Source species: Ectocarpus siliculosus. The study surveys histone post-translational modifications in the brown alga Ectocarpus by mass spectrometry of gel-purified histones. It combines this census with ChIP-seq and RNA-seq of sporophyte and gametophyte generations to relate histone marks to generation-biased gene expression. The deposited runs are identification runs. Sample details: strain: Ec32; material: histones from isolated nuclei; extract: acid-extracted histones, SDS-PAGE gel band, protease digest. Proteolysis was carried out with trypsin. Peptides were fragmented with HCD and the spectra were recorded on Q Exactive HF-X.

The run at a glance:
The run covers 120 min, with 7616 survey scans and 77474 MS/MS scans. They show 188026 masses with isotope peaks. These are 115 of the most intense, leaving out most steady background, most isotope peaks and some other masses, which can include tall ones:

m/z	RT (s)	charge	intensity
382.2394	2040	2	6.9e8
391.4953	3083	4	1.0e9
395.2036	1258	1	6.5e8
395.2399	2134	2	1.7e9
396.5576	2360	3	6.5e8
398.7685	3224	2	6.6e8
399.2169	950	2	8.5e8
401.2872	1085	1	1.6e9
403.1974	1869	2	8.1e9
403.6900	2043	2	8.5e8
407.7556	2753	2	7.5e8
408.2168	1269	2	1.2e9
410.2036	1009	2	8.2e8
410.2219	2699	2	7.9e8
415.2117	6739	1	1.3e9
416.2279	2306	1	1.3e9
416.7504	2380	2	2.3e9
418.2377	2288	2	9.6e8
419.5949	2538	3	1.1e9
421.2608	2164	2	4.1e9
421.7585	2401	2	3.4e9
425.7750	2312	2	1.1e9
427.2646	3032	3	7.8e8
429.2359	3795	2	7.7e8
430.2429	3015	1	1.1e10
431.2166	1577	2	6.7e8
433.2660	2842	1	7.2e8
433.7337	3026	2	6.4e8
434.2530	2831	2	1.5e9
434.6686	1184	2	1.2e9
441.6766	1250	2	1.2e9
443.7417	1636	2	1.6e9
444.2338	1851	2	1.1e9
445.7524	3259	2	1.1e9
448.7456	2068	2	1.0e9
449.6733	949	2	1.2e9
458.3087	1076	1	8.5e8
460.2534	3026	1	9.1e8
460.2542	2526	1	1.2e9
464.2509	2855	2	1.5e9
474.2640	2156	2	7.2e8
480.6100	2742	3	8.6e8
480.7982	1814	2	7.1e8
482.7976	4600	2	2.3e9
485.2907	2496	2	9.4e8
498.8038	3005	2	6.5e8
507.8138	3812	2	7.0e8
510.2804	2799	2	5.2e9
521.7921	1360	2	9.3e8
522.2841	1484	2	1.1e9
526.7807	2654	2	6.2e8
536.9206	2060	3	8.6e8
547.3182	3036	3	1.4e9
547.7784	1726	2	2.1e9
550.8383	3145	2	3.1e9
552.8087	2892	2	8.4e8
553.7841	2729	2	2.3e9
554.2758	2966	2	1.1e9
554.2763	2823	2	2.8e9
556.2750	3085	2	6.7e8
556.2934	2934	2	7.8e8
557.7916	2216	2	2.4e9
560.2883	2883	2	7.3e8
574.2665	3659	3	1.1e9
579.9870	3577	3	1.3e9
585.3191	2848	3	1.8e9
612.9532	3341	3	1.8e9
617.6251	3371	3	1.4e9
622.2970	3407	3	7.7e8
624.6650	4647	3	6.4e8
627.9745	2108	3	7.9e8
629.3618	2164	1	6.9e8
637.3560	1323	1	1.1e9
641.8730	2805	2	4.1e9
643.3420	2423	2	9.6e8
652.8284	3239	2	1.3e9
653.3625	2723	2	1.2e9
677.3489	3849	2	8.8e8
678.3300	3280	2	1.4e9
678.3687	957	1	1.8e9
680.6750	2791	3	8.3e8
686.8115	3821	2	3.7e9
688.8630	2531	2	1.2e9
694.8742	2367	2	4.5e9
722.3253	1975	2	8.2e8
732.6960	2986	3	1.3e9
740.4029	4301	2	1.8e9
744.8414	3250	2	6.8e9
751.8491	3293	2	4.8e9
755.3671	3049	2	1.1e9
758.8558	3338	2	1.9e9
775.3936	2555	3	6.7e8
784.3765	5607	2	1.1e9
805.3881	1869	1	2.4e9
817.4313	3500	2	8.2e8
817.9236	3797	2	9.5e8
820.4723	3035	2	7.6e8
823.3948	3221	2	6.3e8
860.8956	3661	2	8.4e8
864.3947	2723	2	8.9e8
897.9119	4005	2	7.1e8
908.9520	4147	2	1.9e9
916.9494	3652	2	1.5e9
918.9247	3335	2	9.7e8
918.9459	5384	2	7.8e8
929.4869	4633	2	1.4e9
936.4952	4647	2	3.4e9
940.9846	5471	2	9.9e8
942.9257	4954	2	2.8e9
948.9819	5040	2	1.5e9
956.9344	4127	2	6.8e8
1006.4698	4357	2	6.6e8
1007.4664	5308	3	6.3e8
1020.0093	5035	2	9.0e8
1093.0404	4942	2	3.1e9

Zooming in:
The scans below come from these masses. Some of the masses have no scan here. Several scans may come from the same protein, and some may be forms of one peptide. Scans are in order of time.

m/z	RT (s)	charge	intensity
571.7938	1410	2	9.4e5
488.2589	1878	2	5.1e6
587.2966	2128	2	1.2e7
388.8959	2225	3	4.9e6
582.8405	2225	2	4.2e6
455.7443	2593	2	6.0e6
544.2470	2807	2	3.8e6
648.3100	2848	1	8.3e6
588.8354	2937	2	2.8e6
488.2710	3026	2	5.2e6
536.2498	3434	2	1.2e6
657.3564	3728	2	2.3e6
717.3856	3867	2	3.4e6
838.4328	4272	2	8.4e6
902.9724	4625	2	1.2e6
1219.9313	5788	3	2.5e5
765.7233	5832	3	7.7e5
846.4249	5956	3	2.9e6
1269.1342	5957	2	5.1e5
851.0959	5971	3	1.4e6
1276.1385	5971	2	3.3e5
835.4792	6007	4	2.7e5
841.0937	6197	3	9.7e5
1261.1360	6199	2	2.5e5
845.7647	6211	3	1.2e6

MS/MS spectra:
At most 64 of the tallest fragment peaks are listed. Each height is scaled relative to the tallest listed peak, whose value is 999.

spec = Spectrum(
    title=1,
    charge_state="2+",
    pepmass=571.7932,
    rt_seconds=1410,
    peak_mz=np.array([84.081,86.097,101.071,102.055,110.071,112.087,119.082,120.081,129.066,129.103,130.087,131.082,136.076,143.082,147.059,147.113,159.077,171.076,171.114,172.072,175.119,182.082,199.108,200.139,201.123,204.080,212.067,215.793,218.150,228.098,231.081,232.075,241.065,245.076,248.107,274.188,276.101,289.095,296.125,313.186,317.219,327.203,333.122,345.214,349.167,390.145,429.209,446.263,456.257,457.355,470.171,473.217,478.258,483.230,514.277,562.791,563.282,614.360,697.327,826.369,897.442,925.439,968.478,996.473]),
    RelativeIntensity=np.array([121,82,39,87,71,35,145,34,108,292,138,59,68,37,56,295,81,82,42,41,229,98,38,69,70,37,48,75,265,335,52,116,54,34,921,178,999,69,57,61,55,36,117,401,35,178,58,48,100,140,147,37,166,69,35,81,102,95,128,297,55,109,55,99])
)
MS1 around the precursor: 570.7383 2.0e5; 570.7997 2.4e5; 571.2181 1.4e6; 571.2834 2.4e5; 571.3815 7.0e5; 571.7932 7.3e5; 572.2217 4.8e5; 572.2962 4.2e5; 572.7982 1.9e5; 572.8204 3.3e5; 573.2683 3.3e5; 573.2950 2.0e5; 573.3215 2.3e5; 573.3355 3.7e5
Proposed peptide: RNPDVDEVAK 99%
Source protein: Myosin I, high molecular weight-Acanthamoeba sp (Esi_0290_0026, D7FVH2)
Explained peaks: 826.369 (b7) | 147.113 (y1) | 129.103 (y1-H2O) | 218.150 (y2) | 130.087 (y1-NH3) | 697.327 (b6) | 84.081 (K-NH3 immonium) | 925.439 (b8) | 563.282 (precursor-NH3 2+) | 996.473 (b9) | 102.055 (E immonium) | 562.791 (precursor-H2O 2+) | 201.123 (y2-NH3) | 483.230 (b4) | 200.139 (y2-H2O) | 317.219 (y3) | 968.478 (y9-H2O) | 897.442 (a8) | 446.263 (y4) | 349.167 (b6 2+) | 112.087 (R-NH3 immonium)

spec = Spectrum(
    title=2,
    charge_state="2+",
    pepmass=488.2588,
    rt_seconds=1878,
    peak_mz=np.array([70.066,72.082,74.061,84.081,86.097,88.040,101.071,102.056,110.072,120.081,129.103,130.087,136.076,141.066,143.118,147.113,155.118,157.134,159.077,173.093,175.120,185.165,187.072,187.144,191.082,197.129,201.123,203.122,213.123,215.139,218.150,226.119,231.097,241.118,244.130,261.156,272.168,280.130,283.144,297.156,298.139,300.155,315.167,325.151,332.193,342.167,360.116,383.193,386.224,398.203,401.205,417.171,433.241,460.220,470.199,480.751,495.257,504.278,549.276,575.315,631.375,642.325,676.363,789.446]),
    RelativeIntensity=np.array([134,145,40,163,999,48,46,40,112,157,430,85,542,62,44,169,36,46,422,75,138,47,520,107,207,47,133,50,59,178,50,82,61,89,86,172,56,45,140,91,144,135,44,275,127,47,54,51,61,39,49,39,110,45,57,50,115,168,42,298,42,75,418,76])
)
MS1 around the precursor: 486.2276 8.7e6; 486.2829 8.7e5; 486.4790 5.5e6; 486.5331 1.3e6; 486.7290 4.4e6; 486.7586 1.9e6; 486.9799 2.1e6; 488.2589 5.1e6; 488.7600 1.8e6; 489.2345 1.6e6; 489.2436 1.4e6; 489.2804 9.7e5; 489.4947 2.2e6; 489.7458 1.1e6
Proposed peptide: DALTAATANK 99%
Source protein: Myosin I, high molecular weight-Acanthamoeba sp (Esi_0290_0026, D7FVH2)
Explained peaks: 86.097 (L/I immonium) | 187.072 (b2) | 129.103 (y1-H2O) | 159.077 (a2) | 676.363 (y7) | 575.315 (y6) | 215.139 (internal LT) | 261.156 (y2) | 147.113 (y1) | 504.278 (y5) | 84.081 (K-NH3 immonium) | 300.155 (b3) | 332.193 (y3) | 433.241 (y4) | 187.144 (internal LT-CO) | 244.130 (y2-NH3) | 130.087 (y1-NH3) | 789.446 (y8) | 173.093 (internal TA) | 386.224 (y8-H2O 2+) | 383.193 (b4-H2O) | 401.205 (b4) | 88.040 (a1) | 197.129 (internal LT-H2O) | 315.167 (y3-NH3) | 74.061 (T immonium)

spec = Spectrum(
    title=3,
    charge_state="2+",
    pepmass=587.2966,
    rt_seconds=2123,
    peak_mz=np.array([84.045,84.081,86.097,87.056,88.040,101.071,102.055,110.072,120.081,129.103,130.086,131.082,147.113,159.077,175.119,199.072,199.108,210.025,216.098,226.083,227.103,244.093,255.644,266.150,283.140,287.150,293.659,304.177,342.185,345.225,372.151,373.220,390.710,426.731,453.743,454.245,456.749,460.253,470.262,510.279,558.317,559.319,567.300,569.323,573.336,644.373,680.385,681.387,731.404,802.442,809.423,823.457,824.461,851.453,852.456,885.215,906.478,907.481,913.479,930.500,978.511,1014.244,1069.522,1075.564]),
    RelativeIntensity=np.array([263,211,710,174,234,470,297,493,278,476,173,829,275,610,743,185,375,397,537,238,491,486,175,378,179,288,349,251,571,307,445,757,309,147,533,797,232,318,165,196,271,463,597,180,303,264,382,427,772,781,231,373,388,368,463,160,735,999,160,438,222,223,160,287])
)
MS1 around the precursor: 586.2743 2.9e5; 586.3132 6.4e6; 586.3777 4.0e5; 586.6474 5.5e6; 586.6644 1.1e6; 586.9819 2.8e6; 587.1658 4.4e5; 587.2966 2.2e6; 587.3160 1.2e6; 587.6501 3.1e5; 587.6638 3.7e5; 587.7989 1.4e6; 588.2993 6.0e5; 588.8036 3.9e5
Proposed peptide: NEQASALDVAR 99%
Source protein: Myosin I, high molecular weight-Acanthamoeba sp (Esi_0290_0026, D7FVH2)
Explained peaks: 802.442 (y8) | 731.404 (y7) | 175.119 (y1) | 86.097 (L/I immonium) | 216.098 (a2) | 244.093 (b2) | 101.071 (Q immonium) | 372.151 (b3) | 930.500 (y9) | 460.253 (y4) | 345.225 (y3) | 573.336 (y5) | 102.055 (E immonium) | 644.373 (y6) | 84.045 (E-H2O immonium) | 226.083 (b2-H2O) | 88.040 (D immonium) | 456.749 (y9-H2O 2+) | 87.056 (a1) | 913.479 (y9-NH3)
Likely interfering peptide: FRPGQPPAPELGHPTR [z=3] - 304.177 (b2) | 373.220 (y3) | 510.279 (y4) | 567.300 (y5) | 680.385 (y6) | 809.423 (y7) | 851.453 (b8) | 906.478 (y8)

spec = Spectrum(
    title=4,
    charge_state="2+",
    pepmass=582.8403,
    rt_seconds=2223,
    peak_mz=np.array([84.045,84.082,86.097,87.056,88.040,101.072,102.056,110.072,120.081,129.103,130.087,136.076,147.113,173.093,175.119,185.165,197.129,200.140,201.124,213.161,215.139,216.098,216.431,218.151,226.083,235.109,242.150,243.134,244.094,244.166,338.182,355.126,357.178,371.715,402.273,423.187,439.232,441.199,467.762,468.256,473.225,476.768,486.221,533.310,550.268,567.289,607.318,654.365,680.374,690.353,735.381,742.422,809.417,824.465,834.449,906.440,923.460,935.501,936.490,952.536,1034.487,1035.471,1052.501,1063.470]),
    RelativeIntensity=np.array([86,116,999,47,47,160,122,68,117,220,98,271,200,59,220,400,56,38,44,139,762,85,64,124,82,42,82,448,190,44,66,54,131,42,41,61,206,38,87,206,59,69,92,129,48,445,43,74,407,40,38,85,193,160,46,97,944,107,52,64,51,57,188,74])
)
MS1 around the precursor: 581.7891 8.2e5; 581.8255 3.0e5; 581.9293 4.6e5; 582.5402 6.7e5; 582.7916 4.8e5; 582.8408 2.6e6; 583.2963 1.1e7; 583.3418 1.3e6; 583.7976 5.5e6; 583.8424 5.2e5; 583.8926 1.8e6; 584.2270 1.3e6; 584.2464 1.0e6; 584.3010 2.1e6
Proposed peptide: VLQGLHDAIAK 99%
Source protein: Myosin I, high molecular weight-Acanthamoeba sp (Esi_0290_0026, D7FVH2)
Explained peaks: 86.097 (L/I immonium) | 185.165 (a2) | 129.103 (y1-H2O) | 468.256 (y9-NH3 2+) | 147.113 (y1) | 101.072 (Q immonium) | 824.465 (y8) | 213.161 (b2) | 533.310 (y10 2+) | 218.151 (y2) | 84.082 (K-NH3 immonium) | 935.501 (y9-NH3) | 130.087 (y1-NH3) | 467.762 (y9-H2O 2+) | 84.045 (Q-NH3 immonium) | 654.365 (y6) | 476.768 (y9 2+) | 110.072 (H immonium) | 952.536 (y9) | 88.040 (D immonium) | 834.449 (b8) | 201.124 (y2-NH3) | 402.273 (y4) | 200.140 (y2-H2O)

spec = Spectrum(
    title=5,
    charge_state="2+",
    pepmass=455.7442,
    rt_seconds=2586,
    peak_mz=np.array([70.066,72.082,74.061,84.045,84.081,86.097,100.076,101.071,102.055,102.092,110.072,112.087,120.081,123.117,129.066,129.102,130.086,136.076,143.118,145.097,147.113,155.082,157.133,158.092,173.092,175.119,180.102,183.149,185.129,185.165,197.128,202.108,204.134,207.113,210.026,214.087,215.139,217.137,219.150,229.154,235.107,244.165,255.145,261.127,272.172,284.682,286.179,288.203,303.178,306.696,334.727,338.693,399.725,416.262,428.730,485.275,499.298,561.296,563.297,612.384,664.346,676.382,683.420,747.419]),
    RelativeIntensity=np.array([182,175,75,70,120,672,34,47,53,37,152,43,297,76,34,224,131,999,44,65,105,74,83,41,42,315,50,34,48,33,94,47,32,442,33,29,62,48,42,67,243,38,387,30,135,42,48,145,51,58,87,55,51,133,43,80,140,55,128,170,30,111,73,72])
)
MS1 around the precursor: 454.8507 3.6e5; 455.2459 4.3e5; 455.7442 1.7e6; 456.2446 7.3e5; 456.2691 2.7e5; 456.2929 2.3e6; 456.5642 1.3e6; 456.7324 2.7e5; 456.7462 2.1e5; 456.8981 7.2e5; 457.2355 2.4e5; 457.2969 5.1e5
Proposed peptide: YALM[Oxidation]LQR 99%
Source protein: Myosin I, high molecular weight-Acanthamoeba sp (Esi_0290_0026, D7FVH2)
Explained peaks: 136.076 (Y immonium) | 86.097 (L/I immonium) | 207.113 (a2) | 175.119 (y1) | 235.107 (b2) | 612.384 (y5-CH4SO) | 499.298 (y4-CH4SO) | 416.262 (y3) | 563.297 (y4) | 676.382 (y5) | 157.133 (internal AL-CO) | 683.420 (y6-CH4SO) | 747.419 (y6) | 84.045 (Q-NH3 immonium) | 306.696 (y5-CH4SO 2+) | 338.693 (y5 2+) | 303.178 (y2) | 185.129 (internal AL) | 101.071 (Q immonium) | 112.087 (R-NH3 immonium) | 158.092 (y1-NH3) | 261.127 (internal LM[Oxidation])

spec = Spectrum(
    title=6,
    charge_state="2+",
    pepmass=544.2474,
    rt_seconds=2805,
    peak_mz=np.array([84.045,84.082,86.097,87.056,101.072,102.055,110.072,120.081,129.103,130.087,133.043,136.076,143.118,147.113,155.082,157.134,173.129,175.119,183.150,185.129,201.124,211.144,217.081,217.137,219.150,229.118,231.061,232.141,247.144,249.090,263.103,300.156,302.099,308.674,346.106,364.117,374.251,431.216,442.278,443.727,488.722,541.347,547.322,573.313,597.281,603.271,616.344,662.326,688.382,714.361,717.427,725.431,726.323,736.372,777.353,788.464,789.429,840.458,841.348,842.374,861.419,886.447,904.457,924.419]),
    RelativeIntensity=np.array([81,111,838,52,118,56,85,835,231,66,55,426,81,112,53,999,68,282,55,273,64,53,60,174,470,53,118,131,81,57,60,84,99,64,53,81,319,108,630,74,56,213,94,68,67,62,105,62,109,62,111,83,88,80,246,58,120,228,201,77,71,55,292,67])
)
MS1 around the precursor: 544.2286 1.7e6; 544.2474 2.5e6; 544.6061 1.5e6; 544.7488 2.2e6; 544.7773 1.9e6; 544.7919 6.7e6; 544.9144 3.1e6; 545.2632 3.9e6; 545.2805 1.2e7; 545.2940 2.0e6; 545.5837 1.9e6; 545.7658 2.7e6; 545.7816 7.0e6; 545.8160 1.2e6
Proposed peptide: VFDEFM[Oxidation]QR 99%
Source protein: Myosin I, high molecular weight-Acanthamoeba sp (Esi_0290_0026, D7FVH2)
Explained peaks: 120.081 (F immonium) | 219.150 (a2) | 175.119 (y1) | 777.353 (y6-CH4SO) | 841.348 (y6) | 101.072 (Q immonium) | 726.323 (y5) | 247.144 (b2) | 84.045 (E-H2O immonium) | 597.281 (y4) | 924.419 (y7-CH4SO) | 662.326 (y5-CH4SO) | 102.055 (E immonium)

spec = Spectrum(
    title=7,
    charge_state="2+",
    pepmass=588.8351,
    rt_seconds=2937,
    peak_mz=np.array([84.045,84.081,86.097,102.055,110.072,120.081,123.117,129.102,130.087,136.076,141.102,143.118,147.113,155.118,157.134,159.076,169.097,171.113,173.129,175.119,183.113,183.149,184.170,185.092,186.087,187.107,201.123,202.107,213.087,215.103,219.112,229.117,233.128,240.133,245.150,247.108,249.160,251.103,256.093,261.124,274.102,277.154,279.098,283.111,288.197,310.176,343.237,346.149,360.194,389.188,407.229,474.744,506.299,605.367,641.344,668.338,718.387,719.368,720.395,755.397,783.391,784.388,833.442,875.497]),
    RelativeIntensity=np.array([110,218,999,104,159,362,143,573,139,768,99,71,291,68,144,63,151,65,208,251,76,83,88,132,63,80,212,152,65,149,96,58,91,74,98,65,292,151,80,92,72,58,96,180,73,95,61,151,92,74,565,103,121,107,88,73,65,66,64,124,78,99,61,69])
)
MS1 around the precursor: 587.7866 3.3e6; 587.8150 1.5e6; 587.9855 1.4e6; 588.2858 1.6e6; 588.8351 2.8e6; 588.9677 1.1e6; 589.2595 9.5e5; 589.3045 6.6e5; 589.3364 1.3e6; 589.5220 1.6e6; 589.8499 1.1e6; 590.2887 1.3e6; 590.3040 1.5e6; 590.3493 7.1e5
Proposed peptide: LSTGNVVVPYK 99%
Source protein: Myosin I, high molecular weight-Acanthamoeba sp (Esi_0290_0026, D7FVH2)
Explained peaks: 86.097 (L/I immonium) | 136.076 (Y immonium) | 129.102 (y1-H2O) | 407.229 (y3) | 147.113 (y1) | 84.081 (K-NH3 immonium) | 201.123 (b2) | 173.129 (a2) | 130.087 (y1-NH3) | 506.299 (y4) | 605.367 (y5) | 310.176 (y2) | 360.194 (internal VPY) | 183.113 (b2-H2O) | 875.497 (y8)

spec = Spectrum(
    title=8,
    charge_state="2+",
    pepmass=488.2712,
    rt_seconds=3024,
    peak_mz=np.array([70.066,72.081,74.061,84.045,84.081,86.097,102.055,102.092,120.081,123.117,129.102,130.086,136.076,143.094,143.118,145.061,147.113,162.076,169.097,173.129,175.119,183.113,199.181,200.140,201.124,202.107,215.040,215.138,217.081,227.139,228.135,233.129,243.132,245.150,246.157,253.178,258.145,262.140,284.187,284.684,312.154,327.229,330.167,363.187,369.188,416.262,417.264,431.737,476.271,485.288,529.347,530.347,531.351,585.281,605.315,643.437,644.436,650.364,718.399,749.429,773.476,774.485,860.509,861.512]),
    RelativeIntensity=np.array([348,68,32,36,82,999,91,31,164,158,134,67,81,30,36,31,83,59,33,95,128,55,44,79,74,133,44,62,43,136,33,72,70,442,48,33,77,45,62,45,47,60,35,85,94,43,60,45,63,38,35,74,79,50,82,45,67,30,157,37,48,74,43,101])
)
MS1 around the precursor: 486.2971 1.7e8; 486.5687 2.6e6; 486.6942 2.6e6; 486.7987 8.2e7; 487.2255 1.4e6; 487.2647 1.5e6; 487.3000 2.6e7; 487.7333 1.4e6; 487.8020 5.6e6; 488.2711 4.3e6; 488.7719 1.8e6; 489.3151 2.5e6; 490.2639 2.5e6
Proposed peptide: SGILEITDK 99%
Source protein: Myosin I, high molecular weight-Acanthamoeba sp (Esi_0290_0026, D7FVH2)
Explained peaks: 86.097 (L/I immonium) | 718.399 (y6) | 129.102 (y1-H2O) | 102.055 (E immonium) | 363.187 (y3) | 147.113 (y1) | 605.315 (y5) | 84.081 (K-NH3 immonium) | 258.145 (b3) | 130.086 (y1-NH3) | 476.271 (y4) | 312.154 (internal ITD-H2O) | 262.140 (y2) | 84.045 (E-H2O immonium) | 330.167 (internal ITD) | 74.061 (T immonium) | 145.061 (b2)

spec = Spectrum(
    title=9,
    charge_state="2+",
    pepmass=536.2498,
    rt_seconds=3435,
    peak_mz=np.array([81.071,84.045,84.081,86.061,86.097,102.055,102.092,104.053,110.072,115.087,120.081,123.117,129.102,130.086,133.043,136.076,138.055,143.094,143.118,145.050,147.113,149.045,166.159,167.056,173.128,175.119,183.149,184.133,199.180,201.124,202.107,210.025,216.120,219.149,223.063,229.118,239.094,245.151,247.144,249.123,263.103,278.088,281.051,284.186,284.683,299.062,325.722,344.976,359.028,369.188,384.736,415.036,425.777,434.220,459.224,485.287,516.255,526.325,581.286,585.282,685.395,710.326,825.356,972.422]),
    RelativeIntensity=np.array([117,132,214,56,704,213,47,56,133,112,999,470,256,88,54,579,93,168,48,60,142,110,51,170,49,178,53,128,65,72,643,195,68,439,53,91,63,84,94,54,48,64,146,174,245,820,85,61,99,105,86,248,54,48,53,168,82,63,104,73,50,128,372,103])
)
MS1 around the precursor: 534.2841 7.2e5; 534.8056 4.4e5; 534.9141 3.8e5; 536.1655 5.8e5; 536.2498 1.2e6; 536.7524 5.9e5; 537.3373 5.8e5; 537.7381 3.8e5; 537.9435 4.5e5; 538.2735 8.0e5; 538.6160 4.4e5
Against scan 6, the neutral mass is about 16.00 Da lighter. Recurring here: scan 6's b2 and y1. Shifted by that mass: scan 6's y4 to 581.286, y5 to 710.326, y6 to 825.356.
Proposed peptide: VFDEFMQR 99%
Source protein: Myosin I, high molecular weight-Acanthamoeba sp (Esi_0290_0026, D7FVH2)
Explained peaks: 120.081 (F immonium) | 219.149 (a2) | 825.356 (y6) | 102.055 (E immonium) | 175.119 (y1) | 84.045 (E-H2O immonium) | 710.326 (y5) | 581.286 (y4) | 972.422 (y7) | 247.144 (b2) | 104.053 (M immonium) | 434.220 (y3)

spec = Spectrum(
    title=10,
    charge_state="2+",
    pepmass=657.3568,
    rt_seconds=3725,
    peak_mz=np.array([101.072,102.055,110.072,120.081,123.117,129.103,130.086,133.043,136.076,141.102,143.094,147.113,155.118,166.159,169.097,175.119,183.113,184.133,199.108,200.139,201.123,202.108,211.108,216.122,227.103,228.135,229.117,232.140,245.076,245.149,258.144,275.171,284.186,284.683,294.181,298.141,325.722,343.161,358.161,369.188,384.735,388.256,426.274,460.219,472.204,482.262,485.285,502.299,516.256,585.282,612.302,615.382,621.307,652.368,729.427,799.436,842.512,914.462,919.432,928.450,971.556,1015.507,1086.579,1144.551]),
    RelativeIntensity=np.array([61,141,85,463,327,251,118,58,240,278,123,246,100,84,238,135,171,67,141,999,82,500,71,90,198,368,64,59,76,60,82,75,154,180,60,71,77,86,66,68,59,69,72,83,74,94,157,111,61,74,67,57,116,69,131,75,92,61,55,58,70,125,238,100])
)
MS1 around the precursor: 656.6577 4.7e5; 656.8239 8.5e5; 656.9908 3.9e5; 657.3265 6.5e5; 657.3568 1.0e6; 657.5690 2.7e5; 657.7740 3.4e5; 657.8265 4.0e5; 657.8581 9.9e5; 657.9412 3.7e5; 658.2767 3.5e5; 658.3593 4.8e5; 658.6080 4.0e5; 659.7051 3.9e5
Proposed peptide: NLDELNLNLQK 99%
Source protein: Myosin I, high molecular weight-Acanthamoeba sp (Esi_0290_0026, D7FVH2)
Explained peaks: 200.139 (a2) | 228.135 (b2) | 129.103 (y1-H2O) | 147.113 (y1) | 1086.579 (y9) | 102.055 (E immonium) | 729.427 (y6) | 130.086 (y1-NH3) | 502.299 (y4) | 842.512 (y7) | 343.161 (b3) | 258.144 (y2-NH3) | 275.171 (y2) | 585.282 (b5) | 472.204 (b4) | 211.108 (b2-NH3) | 971.556 (y8) | 388.256 (y3) | 358.161 (internal LDE) | 101.072 (Q immonium) | 615.382 (y5)

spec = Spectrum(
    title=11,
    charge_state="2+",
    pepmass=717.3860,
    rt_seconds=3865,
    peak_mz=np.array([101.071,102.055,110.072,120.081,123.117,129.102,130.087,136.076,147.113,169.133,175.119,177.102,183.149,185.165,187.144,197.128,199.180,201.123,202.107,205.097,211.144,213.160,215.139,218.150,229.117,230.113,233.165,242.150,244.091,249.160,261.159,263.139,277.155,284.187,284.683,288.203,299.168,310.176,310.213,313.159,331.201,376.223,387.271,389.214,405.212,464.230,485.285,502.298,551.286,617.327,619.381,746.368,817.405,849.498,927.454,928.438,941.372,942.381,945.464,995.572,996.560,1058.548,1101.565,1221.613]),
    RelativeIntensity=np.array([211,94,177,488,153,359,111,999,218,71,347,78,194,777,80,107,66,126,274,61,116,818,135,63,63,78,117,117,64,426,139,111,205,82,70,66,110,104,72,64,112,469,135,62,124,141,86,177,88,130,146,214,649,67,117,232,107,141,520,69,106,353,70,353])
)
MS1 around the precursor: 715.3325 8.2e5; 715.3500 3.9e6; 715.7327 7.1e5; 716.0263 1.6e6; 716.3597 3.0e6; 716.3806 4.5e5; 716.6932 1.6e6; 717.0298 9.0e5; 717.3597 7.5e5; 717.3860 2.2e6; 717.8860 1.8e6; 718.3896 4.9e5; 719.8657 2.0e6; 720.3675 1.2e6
Proposed peptide: LVYLQAEDDVIR 99%
Source protein: Myosin I, high molecular weight-Acanthamoeba sp (Esi_0290_0026, D7FVH2)
Explained peaks: 136.076 (Y immonium) | 213.160 (b2) | 185.165 (a2) | 817.405 (y7) | 945.464 (y8) | 376.223 (b3) | 249.160 (internal YL-CO) | 1058.548 (y9) | 1221.613 (y10) | 175.119 (y1) | 928.438 (y8-NH3) | 746.368 (y6) | 101.071 (Q immonium) | 277.155 (internal YL) | 502.298 (y4) | 464.230 (y8-H2O 2+) | 387.271 (y3) | 617.327 (y5) | 405.212 (internal YLQ) | 242.150 (internal LQ) | 927.454 (y8-H2O) | 263.139 (internal VY) | 102.055 (E immonium) | 288.203 (y2)

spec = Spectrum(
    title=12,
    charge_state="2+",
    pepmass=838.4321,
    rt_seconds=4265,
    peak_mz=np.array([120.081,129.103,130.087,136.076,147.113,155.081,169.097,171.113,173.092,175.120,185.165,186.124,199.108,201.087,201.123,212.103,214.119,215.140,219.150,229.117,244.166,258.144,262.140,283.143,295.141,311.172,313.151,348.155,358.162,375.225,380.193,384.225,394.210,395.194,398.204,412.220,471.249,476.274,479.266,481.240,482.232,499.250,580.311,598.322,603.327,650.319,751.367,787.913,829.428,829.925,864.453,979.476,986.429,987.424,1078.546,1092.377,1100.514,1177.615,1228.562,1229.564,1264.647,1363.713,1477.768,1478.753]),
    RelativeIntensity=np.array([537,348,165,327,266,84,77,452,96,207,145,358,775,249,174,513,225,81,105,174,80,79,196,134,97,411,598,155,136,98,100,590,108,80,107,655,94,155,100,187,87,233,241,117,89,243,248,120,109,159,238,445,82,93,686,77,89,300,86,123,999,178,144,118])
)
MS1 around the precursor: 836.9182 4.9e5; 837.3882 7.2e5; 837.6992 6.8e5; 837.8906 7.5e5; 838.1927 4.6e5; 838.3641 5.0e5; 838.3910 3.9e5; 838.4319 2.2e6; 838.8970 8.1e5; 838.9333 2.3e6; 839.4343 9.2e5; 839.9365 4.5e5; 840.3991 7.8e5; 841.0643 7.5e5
Proposed peptide: none found

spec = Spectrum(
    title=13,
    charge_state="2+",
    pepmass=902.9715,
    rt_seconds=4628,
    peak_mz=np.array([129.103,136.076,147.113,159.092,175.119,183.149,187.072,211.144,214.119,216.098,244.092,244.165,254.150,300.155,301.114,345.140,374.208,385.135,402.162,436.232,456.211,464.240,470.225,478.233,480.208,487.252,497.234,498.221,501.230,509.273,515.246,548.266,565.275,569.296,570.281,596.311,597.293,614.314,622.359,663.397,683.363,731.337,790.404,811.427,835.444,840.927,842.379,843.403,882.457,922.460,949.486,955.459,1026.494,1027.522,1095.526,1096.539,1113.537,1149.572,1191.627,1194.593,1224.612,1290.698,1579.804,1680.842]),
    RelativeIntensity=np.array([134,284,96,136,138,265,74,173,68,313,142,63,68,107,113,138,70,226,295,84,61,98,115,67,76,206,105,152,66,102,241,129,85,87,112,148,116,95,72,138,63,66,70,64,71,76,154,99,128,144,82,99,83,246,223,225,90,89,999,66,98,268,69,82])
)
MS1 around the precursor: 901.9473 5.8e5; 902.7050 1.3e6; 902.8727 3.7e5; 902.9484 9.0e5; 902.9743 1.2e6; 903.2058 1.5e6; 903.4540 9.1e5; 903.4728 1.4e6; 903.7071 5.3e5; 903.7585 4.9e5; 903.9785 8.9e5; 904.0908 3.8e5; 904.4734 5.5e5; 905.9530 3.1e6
Proposed peptide: TNEGIVPTLEEIQAYK 99%
Source protein: Myosin I, high molecular weight-Acanthamoeba sp (Esi_0290_0026, D7FVH2)
Explained peaks: 1191.627 (y10) | 216.098 (b2) | 402.162 (b4) | 136.076 (Y immonium) | 1290.698 (y11) | 515.246 (b5) | 385.135 (b4-NH3) | 487.252 (a5) | 498.221 (b5-NH3) | 244.092 (internal NE) | 345.140 (b3) | 129.103 (y1-H2O) | 597.293 (b6-NH3) | 301.114 (internal NEG) | 570.281 (internal PTLEE) | 300.155 (internal EGI) | 497.234 (b5-H2O) | 509.273 (y4) | 147.113 (y1) | 614.314 (b6) | 187.072 (internal EG) | 622.359 (y5) | 683.363 (internal PTLEEI)

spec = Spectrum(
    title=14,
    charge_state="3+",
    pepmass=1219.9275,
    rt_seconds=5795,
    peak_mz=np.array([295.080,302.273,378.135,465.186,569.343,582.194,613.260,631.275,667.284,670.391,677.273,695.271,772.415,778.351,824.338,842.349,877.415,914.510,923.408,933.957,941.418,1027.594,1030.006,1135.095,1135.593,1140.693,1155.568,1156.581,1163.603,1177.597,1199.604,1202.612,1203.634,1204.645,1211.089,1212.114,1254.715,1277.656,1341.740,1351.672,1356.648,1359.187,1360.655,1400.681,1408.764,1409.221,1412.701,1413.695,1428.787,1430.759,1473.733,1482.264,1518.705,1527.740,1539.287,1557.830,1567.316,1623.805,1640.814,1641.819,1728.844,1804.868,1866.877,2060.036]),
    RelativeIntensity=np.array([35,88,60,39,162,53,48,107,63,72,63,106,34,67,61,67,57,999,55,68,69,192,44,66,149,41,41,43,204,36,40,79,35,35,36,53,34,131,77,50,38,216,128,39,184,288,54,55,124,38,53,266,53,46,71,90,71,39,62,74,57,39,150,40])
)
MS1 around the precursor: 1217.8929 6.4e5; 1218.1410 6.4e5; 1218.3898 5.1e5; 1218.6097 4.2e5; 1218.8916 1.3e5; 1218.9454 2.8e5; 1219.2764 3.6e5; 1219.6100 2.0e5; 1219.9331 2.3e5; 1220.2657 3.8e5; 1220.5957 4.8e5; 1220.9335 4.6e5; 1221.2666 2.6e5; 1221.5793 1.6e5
Proposed peptide: TEM[Oxidation]M[Oxidation]GLFVYDLGPIDEEKESSNLLPFTPSPLR 99%
Source protein: Myosin I, high molecular weight-Acanthamoeba sp (Esi_0290_0026, D7FVH2)
Explained peaks: 914.510 (y8) | 1482.264 (y26 2+) | 1359.187 (y24 2+) | 1163.603 (y21 2+) | 1027.594 (y9) | 569.343 (y5) | 1135.593 (y20 2+ M+1) | 1277.656 (y23 2+) | 1428.787 (y13) | 631.275 (b6-CH4SO) | 695.271 (b6) | 1557.830 (y14) | 1341.740 (y12) | 670.391 (y6) | 1567.316 (y28 2+) | 941.418 (b8) | 842.349 (b7) | 778.351 (b7-CH4SO) | 1135.095 (y20 2+) | 667.284 (a6) | 677.273 (b6-H2O) | 1640.814 (y29 2+) | 824.338 (b7-H2O) | 378.135 (b3) | 877.415 (b8-CH4SO) | 923.408 (b8-H2O) | 582.194 (b5) | 1473.733 (y26-NH3 2+) | 1030.006 (y18 2+) | 1140.693 (y10) | 465.186 (internal M[Oxidation]M[Oxidation]GL) | 295.080 (internal M[Oxidation]M[Oxidation]) | 1254.715 (y11)

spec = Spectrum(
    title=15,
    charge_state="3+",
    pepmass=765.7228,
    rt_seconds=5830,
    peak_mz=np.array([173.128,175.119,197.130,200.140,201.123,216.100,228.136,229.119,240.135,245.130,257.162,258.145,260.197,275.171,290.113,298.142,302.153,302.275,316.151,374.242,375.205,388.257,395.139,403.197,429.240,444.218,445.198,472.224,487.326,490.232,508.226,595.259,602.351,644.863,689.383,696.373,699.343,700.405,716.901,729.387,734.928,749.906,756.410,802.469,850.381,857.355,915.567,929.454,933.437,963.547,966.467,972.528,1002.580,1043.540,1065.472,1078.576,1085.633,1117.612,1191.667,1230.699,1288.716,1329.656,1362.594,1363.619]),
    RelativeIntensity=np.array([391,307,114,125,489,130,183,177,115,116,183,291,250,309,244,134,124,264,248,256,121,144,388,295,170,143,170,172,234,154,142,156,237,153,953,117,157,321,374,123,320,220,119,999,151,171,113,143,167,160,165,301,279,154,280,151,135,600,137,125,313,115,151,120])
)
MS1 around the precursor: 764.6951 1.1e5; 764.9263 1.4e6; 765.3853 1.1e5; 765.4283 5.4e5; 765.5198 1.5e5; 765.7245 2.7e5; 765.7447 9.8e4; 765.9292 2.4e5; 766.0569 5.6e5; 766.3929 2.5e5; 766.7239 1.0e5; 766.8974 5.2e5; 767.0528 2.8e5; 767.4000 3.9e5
Proposed peptide: YGC[Propionamide]ISPSATNIDSLLSDLVQK 70%
Source protein: Myosin I, high molecular weight-Acanthamoeba sp (Esi_0290_0026, D7FVH2), if the peptide is right
Explained peaks: 802.469 (y7) | 689.383 (y6) | 1117.612 (y10) | 395.139 (b3) | 275.171 (y2) | 258.145 (y2-NH3) | 1065.472 (b10) | 1002.580 (y9) | 374.242 (y3) | 316.151 (internal IDS) | 602.351 (y5) | 487.326 (y4) | 749.906 (y14-H2O 2+) | 257.162 (y2-H2O) | 472.224 (internal C[Propionamide]ISP) | 595.259 (b5) | 1362.594 (b13-H2O) | 850.381 (b8) | 508.226 (b4) | 298.142 (internal IDS-H2O) | 1230.699 (y11) | 915.567 (y8)

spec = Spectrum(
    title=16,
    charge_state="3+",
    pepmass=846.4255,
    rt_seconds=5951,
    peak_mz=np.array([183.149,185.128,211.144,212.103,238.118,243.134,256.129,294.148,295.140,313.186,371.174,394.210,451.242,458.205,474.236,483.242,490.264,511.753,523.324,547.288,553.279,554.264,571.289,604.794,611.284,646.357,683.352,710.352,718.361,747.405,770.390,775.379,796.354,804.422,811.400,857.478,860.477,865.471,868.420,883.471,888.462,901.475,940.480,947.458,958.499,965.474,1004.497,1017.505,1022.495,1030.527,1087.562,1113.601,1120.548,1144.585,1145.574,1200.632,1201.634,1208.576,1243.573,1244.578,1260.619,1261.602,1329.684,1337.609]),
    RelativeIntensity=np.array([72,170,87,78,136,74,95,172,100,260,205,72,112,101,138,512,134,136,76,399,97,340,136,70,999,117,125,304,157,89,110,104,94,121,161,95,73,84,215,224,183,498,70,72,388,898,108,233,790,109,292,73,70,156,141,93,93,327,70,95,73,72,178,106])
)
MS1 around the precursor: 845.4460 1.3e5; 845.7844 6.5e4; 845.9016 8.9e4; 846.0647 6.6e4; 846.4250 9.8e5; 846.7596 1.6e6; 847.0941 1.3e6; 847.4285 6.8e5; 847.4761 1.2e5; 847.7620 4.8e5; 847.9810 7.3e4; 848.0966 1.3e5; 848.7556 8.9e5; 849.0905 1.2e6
Proposed peptide: LAQPLC[Carbamidomethyl]SLFGLEWGPGTVGPYM[Oxidation]K 99%
Source protein: Uncharacterized protein (Esi_0010_0114, D8LC15)
Explained peaks: 611.284 (y5) | 965.474 (y9) | 1022.495 (y10) | 483.242 (y9 2+) | 901.475 (y9-CH4SO) | 547.288 (y5-CH4SO) | 958.499 (y10-CH4SO) | 554.264 (y4) | 1208.576 (y11) | 710.352 (y6) | 1087.562 (b10) | 313.186 (b3) | 883.471 (b8) | 868.420 (y8) | 371.174 (internal PLC[Carbamidomethyl]) | 1329.684 (b12) | 294.148 (y2) | 185.128 (b2) | 811.400 (y7) | 718.361 (internal PLC[Carbamidomethyl]SLF) | 474.236 (y9-H2O 2+) | 238.118 (internal PGT-H2O) | 571.289 (internal PLC[Carbamidomethyl]SL) | 511.753 (y10 2+) | 490.264 (y4-CH4SO) | 683.352 (b6) | 804.422 (y8-CH4SO) | 646.357 (y6-CH4SO) | 451.242 (y9-CH4SO 2+) | 770.390 (b7) | 1030.527 (b9) | 1004.497 (y10-H2O) | 1337.609 (y12) | 458.205 (internal PLC[Carbamidomethyl]S) | 256.129 (internal PGT) | 1201.634 (b11 M+1) | 1200.632 (b11) | 747.405 (y7-CH4SO) | 211.144 (internal PL) | 212.103 (internal GPG) | 523.324 (b5) | 243.134 (internal LE) | 183.149 (internal PL-CO) | 947.458 (y9-H2O) | 604.794 (y11 2+)

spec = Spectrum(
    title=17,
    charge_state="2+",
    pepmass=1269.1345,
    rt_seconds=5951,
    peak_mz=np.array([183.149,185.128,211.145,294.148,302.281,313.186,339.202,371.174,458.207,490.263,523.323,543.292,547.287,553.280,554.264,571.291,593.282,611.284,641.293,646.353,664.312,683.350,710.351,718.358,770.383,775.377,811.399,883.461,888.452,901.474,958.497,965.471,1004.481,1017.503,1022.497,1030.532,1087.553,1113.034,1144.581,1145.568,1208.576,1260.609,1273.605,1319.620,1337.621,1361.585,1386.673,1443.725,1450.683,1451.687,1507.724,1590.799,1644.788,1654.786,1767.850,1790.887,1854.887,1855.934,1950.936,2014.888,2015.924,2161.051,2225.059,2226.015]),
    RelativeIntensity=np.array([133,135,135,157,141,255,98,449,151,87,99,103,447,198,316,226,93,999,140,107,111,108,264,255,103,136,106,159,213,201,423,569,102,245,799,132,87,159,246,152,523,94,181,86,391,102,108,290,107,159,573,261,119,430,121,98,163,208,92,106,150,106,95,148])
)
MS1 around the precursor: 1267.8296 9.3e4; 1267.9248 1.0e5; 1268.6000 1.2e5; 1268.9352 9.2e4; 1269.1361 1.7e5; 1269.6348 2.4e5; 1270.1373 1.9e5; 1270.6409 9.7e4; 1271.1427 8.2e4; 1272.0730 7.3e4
Same neutral mass as scan 16, in a different charge state and at about the same time. Recurring here: that scan's y4, y5, y6, y7, y9, y10, y11 and y12.
Proposed peptide: LAQPLC[Carbamidomethyl]SLFGLEWGPGTVGPYM[Oxidation]K 99%
Source protein: Uncharacterized protein (Esi_0010_0114, D8LC15)
Explained peaks: 611.284 (y5) | 1022.497 (y10) | 1507.724 (y14) | 965.471 (y9) | 1208.576 (y11) | 371.174 (internal PLC[Carbamidomethyl]) | 547.287 (y5-CH4SO) | 1654.786 (y15) | 958.497 (y10-CH4SO) | 1337.621 (y12) | 554.264 (y4) | 1443.725 (y14-CH4SO) | 710.351 (y6) | 313.186 (b3) | 718.358 (internal PLC[Carbamidomethyl]SLF) | 1144.581 (y11-CH4SO) | 571.291 (internal PLC[Carbamidomethyl]SL) | 901.474 (y9-CH4SO) | 1854.887 (y17) | 1451.687 (y13 M+1) | 1113.034 (y20 2+) | 883.461 (b8) | 294.148 (y2) | 458.207 (internal PLC[Carbamidomethyl]S) | 211.145 (internal PL) | 185.128 (b2) | 183.149 (internal PL-CO) | 1030.532 (b9) | 1767.850 (y16) | 683.350 (b6) | 1450.683 (y13) | 646.353 (y6-CH4SO) | 811.399 (y7) | 770.383 (b7) | 1004.481 (y10-H2O) | 523.323 (b5) | 339.202 (internal QPL) | 2225.059 (y20) | 1260.609 (precursor-NH3 2+) | 1950.936 (y18-CH4SO) | 490.263 (y4-CH4SO) | 1087.553 (b10) | 1319.620 (y12-H2O)

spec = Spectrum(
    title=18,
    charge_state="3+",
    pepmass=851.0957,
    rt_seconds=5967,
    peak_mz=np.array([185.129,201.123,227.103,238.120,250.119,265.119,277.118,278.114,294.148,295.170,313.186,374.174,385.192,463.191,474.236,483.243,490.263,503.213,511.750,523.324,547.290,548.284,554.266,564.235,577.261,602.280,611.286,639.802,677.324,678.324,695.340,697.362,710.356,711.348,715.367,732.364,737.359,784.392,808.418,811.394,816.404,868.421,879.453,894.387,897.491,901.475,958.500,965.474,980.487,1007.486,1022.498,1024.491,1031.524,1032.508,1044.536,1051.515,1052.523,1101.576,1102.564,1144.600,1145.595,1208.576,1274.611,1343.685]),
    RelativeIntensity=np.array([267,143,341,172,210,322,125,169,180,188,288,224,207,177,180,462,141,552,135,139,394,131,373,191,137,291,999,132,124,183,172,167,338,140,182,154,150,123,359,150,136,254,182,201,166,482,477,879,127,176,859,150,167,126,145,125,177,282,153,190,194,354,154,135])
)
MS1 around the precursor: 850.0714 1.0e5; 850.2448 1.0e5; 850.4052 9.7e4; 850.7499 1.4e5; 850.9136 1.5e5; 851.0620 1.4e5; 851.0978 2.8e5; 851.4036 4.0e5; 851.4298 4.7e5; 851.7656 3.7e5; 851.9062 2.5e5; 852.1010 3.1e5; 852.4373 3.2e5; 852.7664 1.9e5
Against scan 16, the neutral mass is about 14.01 Da heavier. Shared peaks include that scan's y6, y7, y8, y9, y9 2+, y10, y10 2+ and y11. Shifted by that mass: that scan's b6 to 697.362, b7 to 784.392, b8 to 897.491, b9 to 1044.536, b10 to 1101.576.
Proposed peptide: LAQPLC[Propionamide]SLFGLEWGPGTVGPYM[Oxidation]K 90%
Source protein: Uncharacterized protein (Esi_0010_0114, D8LC15)
Explained peaks: 611.286 (y5) | 965.474 (y9) | 1022.498 (y10) | 901.475 (y9-CH4SO) | 958.500 (y10-CH4SO) | 483.243 (y9 2+) | 547.290 (y5-CH4SO) | 554.266 (y4) | 1208.576 (y11) | 710.356 (y6) | 313.186 (b3) | 1101.576 (b10) | 185.129 (b2) | 868.421 (y8) | 385.192 (internal PLC[Propionamide]) | 294.148 (y2) | 474.236 (y9-H2O 2+) | 697.362 (b6) | 897.491 (b8) | 811.394 (y7) | 1044.536 (b9) | 201.123 (internal SL) | 490.263 (y4-CH4SO) | 523.324 (b5) | 1343.685 (b12) | 511.750 (y10 2+) | 277.118 (y2-NH3) | 784.392 (b7)

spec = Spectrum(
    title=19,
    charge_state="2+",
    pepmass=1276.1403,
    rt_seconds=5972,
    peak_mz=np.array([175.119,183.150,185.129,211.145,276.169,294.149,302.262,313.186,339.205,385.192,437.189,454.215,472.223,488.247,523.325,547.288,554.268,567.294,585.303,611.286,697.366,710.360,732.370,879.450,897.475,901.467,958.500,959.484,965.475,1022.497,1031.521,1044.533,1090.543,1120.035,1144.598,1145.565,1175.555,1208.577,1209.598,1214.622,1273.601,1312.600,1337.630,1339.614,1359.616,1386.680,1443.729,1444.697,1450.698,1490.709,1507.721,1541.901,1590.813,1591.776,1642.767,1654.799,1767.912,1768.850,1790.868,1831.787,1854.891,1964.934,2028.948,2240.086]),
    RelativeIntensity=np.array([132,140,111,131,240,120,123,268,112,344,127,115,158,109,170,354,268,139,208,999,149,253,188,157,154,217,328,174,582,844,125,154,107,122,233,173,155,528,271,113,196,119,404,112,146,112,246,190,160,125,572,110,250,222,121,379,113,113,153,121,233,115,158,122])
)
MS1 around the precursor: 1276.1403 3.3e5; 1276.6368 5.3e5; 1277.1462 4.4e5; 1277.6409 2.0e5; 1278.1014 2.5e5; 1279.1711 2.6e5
The same neutral mass as scan 18, at another charge and at about the same time. Shared peaks include that scan's b8, y2, y4, y5, y6, y9, y10 and y11.
Proposed peptide: LAQPLC[Propionamide]SLFGLEWGPGTVGPYM[Oxidation]K 90%
Source protein: Uncharacterized protein (Esi_0010_0114, D8LC15)
Explained peaks: 611.286 (y5) | 1022.497 (y10) | 965.475 (y9) | 1507.721 (y14) | 1208.577 (y11) | 1337.630 (y12) | 1654.799 (y15) | 547.288 (y5-CH4SO) | 385.192 (internal PLC[Propionamide]) | 958.500 (y10-CH4SO) | 313.186 (b3) | 554.268 (y4) | 710.360 (y6) | 1443.729 (y14-CH4SO) | 1854.891 (y17) | 585.303 (internal PLC[Propionamide]SL) | 732.370 (internal PLC[Propionamide]SLF) | 523.325 (b5) | 1450.698 (y13) | 2028.948 (y18) | 472.223 (internal PLC[Propionamide]S) | 1175.555 (y21-NH3 2+) | 897.475 (b8) | 697.366 (b6) | 183.150 (internal PL-CO) | 211.145 (internal PL) | 1490.709 (y14-NH3) | 1120.035 (y20 2+) | 2240.086 (b21-H2O) | 294.149 (y2) | 1767.912 (y16) | 339.205 (internal QPL) | 185.129 (b2)

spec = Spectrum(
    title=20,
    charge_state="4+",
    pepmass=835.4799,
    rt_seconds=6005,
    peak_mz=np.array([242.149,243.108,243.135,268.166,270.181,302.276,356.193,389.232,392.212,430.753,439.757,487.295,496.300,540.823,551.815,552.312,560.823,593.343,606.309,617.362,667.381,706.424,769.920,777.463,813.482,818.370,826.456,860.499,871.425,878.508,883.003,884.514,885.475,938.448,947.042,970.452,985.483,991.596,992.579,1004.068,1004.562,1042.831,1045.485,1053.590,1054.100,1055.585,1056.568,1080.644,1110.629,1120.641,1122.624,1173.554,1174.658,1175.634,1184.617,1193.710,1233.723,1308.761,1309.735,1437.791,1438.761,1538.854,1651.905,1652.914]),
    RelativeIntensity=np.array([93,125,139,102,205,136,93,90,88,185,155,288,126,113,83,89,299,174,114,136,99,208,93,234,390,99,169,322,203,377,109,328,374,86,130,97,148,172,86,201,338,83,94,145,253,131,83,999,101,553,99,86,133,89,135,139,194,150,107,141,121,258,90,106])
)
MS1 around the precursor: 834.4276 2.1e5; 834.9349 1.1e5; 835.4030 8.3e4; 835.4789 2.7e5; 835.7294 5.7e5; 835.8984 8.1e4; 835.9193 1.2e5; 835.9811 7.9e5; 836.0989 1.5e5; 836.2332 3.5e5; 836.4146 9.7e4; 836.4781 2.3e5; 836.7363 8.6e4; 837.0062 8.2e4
Proposed peptide: ERPPILATIELVNGALLTEDLPVAPDLNVKK 98%
Source protein: Myosin I, high molecular weight-Acanthamoeba sp (Esi_0290_0026, D7FVH2)
Explained peaks: 1080.644 (y10) | 1120.641 (b10) | 813.482 (y7) | 878.508 (b8) | 1004.562 (y19 2+ M+1) | 884.514 (y8) | 860.499 (b8-H2O) | 560.823 (b10 2+) | 487.295 (b9-H2O 2+) | 1538.854 (y14) | 1054.100 (y20 2+ M+1) | 777.463 (b7) | 706.424 (b6) | 1004.068 (y19 2+) | 1233.723 (b11) | 430.753 (b8-H2O 2+) | 593.343 (b5) | 991.596 (b9) | 826.456 (y15 2+) | 439.757 (b8 2+) | 1308.761 (y12) | 1053.590 (y20 2+) | 1437.791 (y13) | 1193.710 (y11) | 243.135 (internal IE) | 617.362 (b11 2+) | 1174.658 (y22 2+) | 947.042 (y18 2+) | 496.300 (b9 2+) | 243.108 (internal NGA) | 540.823 (y10 2+) | 883.003 (y16 2+) | 1652.914 (y15 M+1) | 268.166 (internal PVA) | 667.381 (internal PDLNVK) | 356.193 (internal NGAL) | 242.149 (internal GAL) | 769.920 (y14 2+) | 389.232 (b7 2+) | 1651.905 (y15) | 552.312 (b10-NH3 2+) | 551.815 (b10-H2O 2+)

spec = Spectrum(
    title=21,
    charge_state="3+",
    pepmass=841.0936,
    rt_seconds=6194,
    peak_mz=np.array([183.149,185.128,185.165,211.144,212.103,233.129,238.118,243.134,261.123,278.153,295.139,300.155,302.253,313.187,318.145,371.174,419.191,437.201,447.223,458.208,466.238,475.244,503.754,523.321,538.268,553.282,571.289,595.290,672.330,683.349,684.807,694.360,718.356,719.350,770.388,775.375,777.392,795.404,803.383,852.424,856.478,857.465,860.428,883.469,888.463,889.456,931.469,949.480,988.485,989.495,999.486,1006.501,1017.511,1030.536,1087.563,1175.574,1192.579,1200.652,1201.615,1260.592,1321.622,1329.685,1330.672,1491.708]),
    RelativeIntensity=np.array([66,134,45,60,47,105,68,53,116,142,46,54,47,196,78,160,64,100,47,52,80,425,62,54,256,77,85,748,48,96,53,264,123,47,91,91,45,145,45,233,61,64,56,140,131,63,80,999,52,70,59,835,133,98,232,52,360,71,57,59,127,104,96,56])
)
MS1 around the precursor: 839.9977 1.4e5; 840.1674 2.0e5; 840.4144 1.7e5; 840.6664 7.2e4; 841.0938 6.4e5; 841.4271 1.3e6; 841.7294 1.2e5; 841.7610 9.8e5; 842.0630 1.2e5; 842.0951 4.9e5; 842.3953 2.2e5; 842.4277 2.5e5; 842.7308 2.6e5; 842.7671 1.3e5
Compared with scan 17, this peptide measures about 16.00 Da lighter. Shared peaks include scan 17's b2, b3, b5, b6, b7, b8, b9 and b10. Moved by the same mass: scan 17's y2 to 278.153, y4 to 538.268, y5 to 595.290, y6 to 694.360, y7 to 795.404.
Proposed peptide: LAQPLC[Carbamidomethyl]SLFGLEWGPGTVGPYMK 99%
Source protein: Uncharacterized protein (Esi_0010_0114, D8LC15)
Explained peaks: 949.480 (y9) | 1006.501 (y10) | 595.290 (y5) | 475.244 (y9 2+) | 1192.579 (y11) | 694.360 (y6) | 538.268 (y4) | 852.424 (y8) | 1087.563 (b10) | 313.187 (b3) | 371.174 (internal PLC[Carbamidomethyl]) | 795.404 (y7) | 278.153 (y2) | 883.469 (b8) | 185.128 (b2) | 1321.622 (y12) | 718.356 (internal PLC[Carbamidomethyl]SLF) | 261.123 (y2-NH3) | 1329.685 (b12) | 1030.536 (b9) | 683.349 (b6) | 770.388 (b7) | 571.289 (internal PLC[Carbamidomethyl]SL) | 931.469 (y9-H2O) | 466.238 (y9-H2O 2+) | 318.145 (internal GPY) | 1200.652 (b11) | 183.149 (internal PL-CO) | 503.754 (y10 2+) | 211.144 (internal PL) | 300.155 (internal GLE) | 523.321 (b5) | 243.134 (internal LE) | 988.485 (y10-H2O) | 458.208 (internal PLC[Carbamidomethyl]S) | 212.103 (internal GPG) | 447.223 (internal FGLE) | 777.392 (y7-H2O)

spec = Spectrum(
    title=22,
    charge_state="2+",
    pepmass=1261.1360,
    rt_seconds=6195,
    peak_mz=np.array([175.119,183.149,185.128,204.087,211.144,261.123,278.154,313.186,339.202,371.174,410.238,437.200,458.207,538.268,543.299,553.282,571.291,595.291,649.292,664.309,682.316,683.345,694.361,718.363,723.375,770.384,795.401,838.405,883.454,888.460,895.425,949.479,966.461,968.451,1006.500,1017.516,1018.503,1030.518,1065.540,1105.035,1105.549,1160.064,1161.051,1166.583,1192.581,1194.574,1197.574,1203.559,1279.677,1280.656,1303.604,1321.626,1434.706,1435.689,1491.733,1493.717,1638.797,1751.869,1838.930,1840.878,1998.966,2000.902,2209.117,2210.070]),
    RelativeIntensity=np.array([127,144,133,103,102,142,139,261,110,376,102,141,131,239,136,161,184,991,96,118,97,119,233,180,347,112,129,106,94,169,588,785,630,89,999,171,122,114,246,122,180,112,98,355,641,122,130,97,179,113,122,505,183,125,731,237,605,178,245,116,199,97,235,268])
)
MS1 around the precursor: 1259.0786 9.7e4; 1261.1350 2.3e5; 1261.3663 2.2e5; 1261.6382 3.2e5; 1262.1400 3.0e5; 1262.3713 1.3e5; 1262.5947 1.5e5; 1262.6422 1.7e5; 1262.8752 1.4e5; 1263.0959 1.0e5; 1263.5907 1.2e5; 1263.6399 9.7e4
Same neutral mass as scan 21, at another charge and at about the same time. The peaks in common include scan 21's y4, y5, y6, y7, y9, y10, y11 and y12.
Proposed peptide: LAQPLC[Carbamidomethyl]SLFGLEWGPGTVGPYMK 99%
Source protein: Uncharacterized protein (Esi_0010_0114, D8LC15)
Explained peaks: 1006.500 (y10) | 595.291 (y5) | 949.479 (y9) | 1491.733 (y14) | 1192.581 (y11) | 1638.797 (y15) | 1321.626 (y12) | 371.174 (internal PLC[Carbamidomethyl]) | 313.186 (b3) | 1838.930 (y17) | 538.268 (y4) | 694.361 (y6) | 1998.966 (y18) | 571.291 (internal PLC[Carbamidomethyl]SL) | 1434.706 (y13) | 718.363 (internal PLC[Carbamidomethyl]SLF) | 1751.869 (y16) | 183.149 (internal PL-CO) | 261.123 (y2-NH3) | 278.154 (y2) | 185.128 (b2) | 458.207 (internal PLC[Carbamidomethyl]S) | 795.401 (y7) | 1303.604 (y12-H2O) | 1105.035 (y20 2+) | 683.345 (b6) | 770.384 (b7) | 1160.064 (y21-H2O 2+) | 339.202 (internal QPL) | 211.144 (internal PL) | 410.238 (b4) | 883.454 (b8)

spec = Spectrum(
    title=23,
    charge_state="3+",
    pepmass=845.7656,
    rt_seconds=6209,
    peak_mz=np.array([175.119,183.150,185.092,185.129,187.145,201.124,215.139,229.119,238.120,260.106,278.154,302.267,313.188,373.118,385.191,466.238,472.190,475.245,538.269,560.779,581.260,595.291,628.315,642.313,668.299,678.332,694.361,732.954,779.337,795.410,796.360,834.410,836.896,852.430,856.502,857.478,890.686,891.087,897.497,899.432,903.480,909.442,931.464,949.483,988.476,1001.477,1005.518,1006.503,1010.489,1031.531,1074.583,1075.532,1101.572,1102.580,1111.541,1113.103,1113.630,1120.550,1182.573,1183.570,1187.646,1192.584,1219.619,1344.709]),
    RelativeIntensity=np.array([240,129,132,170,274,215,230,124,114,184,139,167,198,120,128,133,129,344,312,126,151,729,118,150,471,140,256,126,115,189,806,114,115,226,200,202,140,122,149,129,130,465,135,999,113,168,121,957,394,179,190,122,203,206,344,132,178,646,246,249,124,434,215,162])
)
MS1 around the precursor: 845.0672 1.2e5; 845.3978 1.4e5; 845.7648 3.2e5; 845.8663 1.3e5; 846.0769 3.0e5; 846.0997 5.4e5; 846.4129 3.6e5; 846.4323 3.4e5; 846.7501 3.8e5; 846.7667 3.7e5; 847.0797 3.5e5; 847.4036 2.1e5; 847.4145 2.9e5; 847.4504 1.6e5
Against scan 21, this peptide measures about 14.02 Da heavier. Shared peaks include that scan's y5, y6, y7, y8, y9, y9 2+, y10 and y11. Moved by the same mass: that scan's b10 to 1101.572.
Proposed peptide: LAQPLC[Propionamide]SLFGLEWGPGTVGPYMK 70%
Source protein: Uncharacterized protein (Esi_0010_0114, D8LC15), if the peptide is right
Explained peaks: 949.483 (y9) | 1006.503 (y10) | 595.291 (y5) | 1192.584 (y11) | 475.245 (y9 2+) | 538.269 (y4) | 694.361 (y6) | 852.430 (y8) | 1102.580 (b10 M+1) | 1101.572 (b10) | 313.188 (b3) | 795.410 (y7) | 185.129 (b2) | 278.154 (y2) | 931.464 (y9-H2O) | 466.238 (y9-H2O 2+) | 385.191 (internal PLC[Propionamide])

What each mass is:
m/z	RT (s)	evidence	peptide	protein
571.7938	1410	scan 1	RNPDVDEVAK	Myosin I, high molecular weight-Acanthamoeba sp (D7FVH2)
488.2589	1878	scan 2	DALTAATANK	Myosin I, high molecular weight-Acanthamoeba sp (D7FVH2)
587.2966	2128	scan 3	NEQASALDVAR	Myosin I, high molecular weight-Acanthamoeba sp (D7FVH2)
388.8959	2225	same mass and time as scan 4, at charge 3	VLQGLHDAIAK	Myosin I, high molecular weight-Acanthamoeba sp (D7FVH2)
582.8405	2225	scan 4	VLQGLHDAIAK	Myosin I, high molecular weight-Acanthamoeba sp (D7FVH2)
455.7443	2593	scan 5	YALM[Oxidation]LQR	Myosin I, high molecular weight-Acanthamoeba sp (D7FVH2)
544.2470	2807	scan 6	VFDEFM[Oxidation]QR	Myosin I, high molecular weight-Acanthamoeba sp (D7FVH2)
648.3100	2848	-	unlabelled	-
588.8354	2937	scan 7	LSTGNVVVPYK	Myosin I, high molecular weight-Acanthamoeba sp (D7FVH2)
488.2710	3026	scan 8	SGILEITDK	Myosin I, high molecular weight-Acanthamoeba sp (D7FVH2)
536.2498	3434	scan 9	VFDEFMQR	Myosin I, high molecular weight-Acanthamoeba sp (D7FVH2)
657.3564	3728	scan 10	NLDELNLNLQK	Myosin I, high molecular weight-Acanthamoeba sp (D7FVH2)
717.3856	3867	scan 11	LVYLQAEDDVIR	Myosin I, high molecular weight-Acanthamoeba sp (D7FVH2)
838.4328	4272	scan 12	unlabelled	-
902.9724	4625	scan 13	TNEGIVPTLEEIQAYK	Myosin I, high molecular weight-Acanthamoeba sp (D7FVH2)
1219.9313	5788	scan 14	TEM[Oxidation]M[Oxidation]GLFVYDLGPIDEEKESSNLLPFTPSPLR	Myosin I, high molecular weight-Acanthamoeba sp (D7FVH2)
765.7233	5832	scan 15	YGC[Propionamide]ISPSATNIDSLLSDLVQK (uncertain)	Myosin I, high molecular weight-Acanthamoeba sp (D7FVH2), if the peptide is right
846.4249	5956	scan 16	LAQPLC[Carbamidomethyl]SLFGLEWGPGTVGPYM[Oxidation]K	Uncharacterized protein (D8LC15)
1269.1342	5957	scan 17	LAQPLC[Carbamidomethyl]SLFGLEWGPGTVGPYM[Oxidation]K	Uncharacterized protein (D8LC15)
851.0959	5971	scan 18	LAQPLC[Propionamide]SLFGLEWGPGTVGPYM[Oxidation]K	Uncharacterized protein (D8LC15)
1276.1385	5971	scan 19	LAQPLC[Propionamide]SLFGLEWGPGTVGPYM[Oxidation]K	Uncharacterized protein (D8LC15)
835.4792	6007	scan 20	ERPPILATIELVNGALLTEDLPVAPDLNVKK	Myosin I, high molecular weight-Acanthamoeba sp (D7FVH2)
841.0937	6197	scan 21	LAQPLC[Carbamidomethyl]SLFGLEWGPGTVGPYMK	Uncharacterized protein (D8LC15)
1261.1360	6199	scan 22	LAQPLC[Carbamidomethyl]SLFGLEWGPGTVGPYMK	Uncharacterized protein (D8LC15)
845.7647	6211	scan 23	LAQPLC[Propionamide]SLFGLEWGPGTVGPYMK (uncertain)	Uncharacterized protein (D8LC15), if the peptide is right

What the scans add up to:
- Scans 1, 2, 3, 4, 5, 6, 7, 8, 9, 10, 11, 13, 14 and 20: 13 peptides of Myosin I, high molecular weight-Acanthamoeba sp (Esi_0290_0026, D7FVH2). These scans cover residues 299-308, 338-348, 669-676, 716-726, 733-739, 756-766, 838-858, 1359-1405, 1421-1452 and 1496-1516 of its 1550 residues. Scan 15 may belong here too.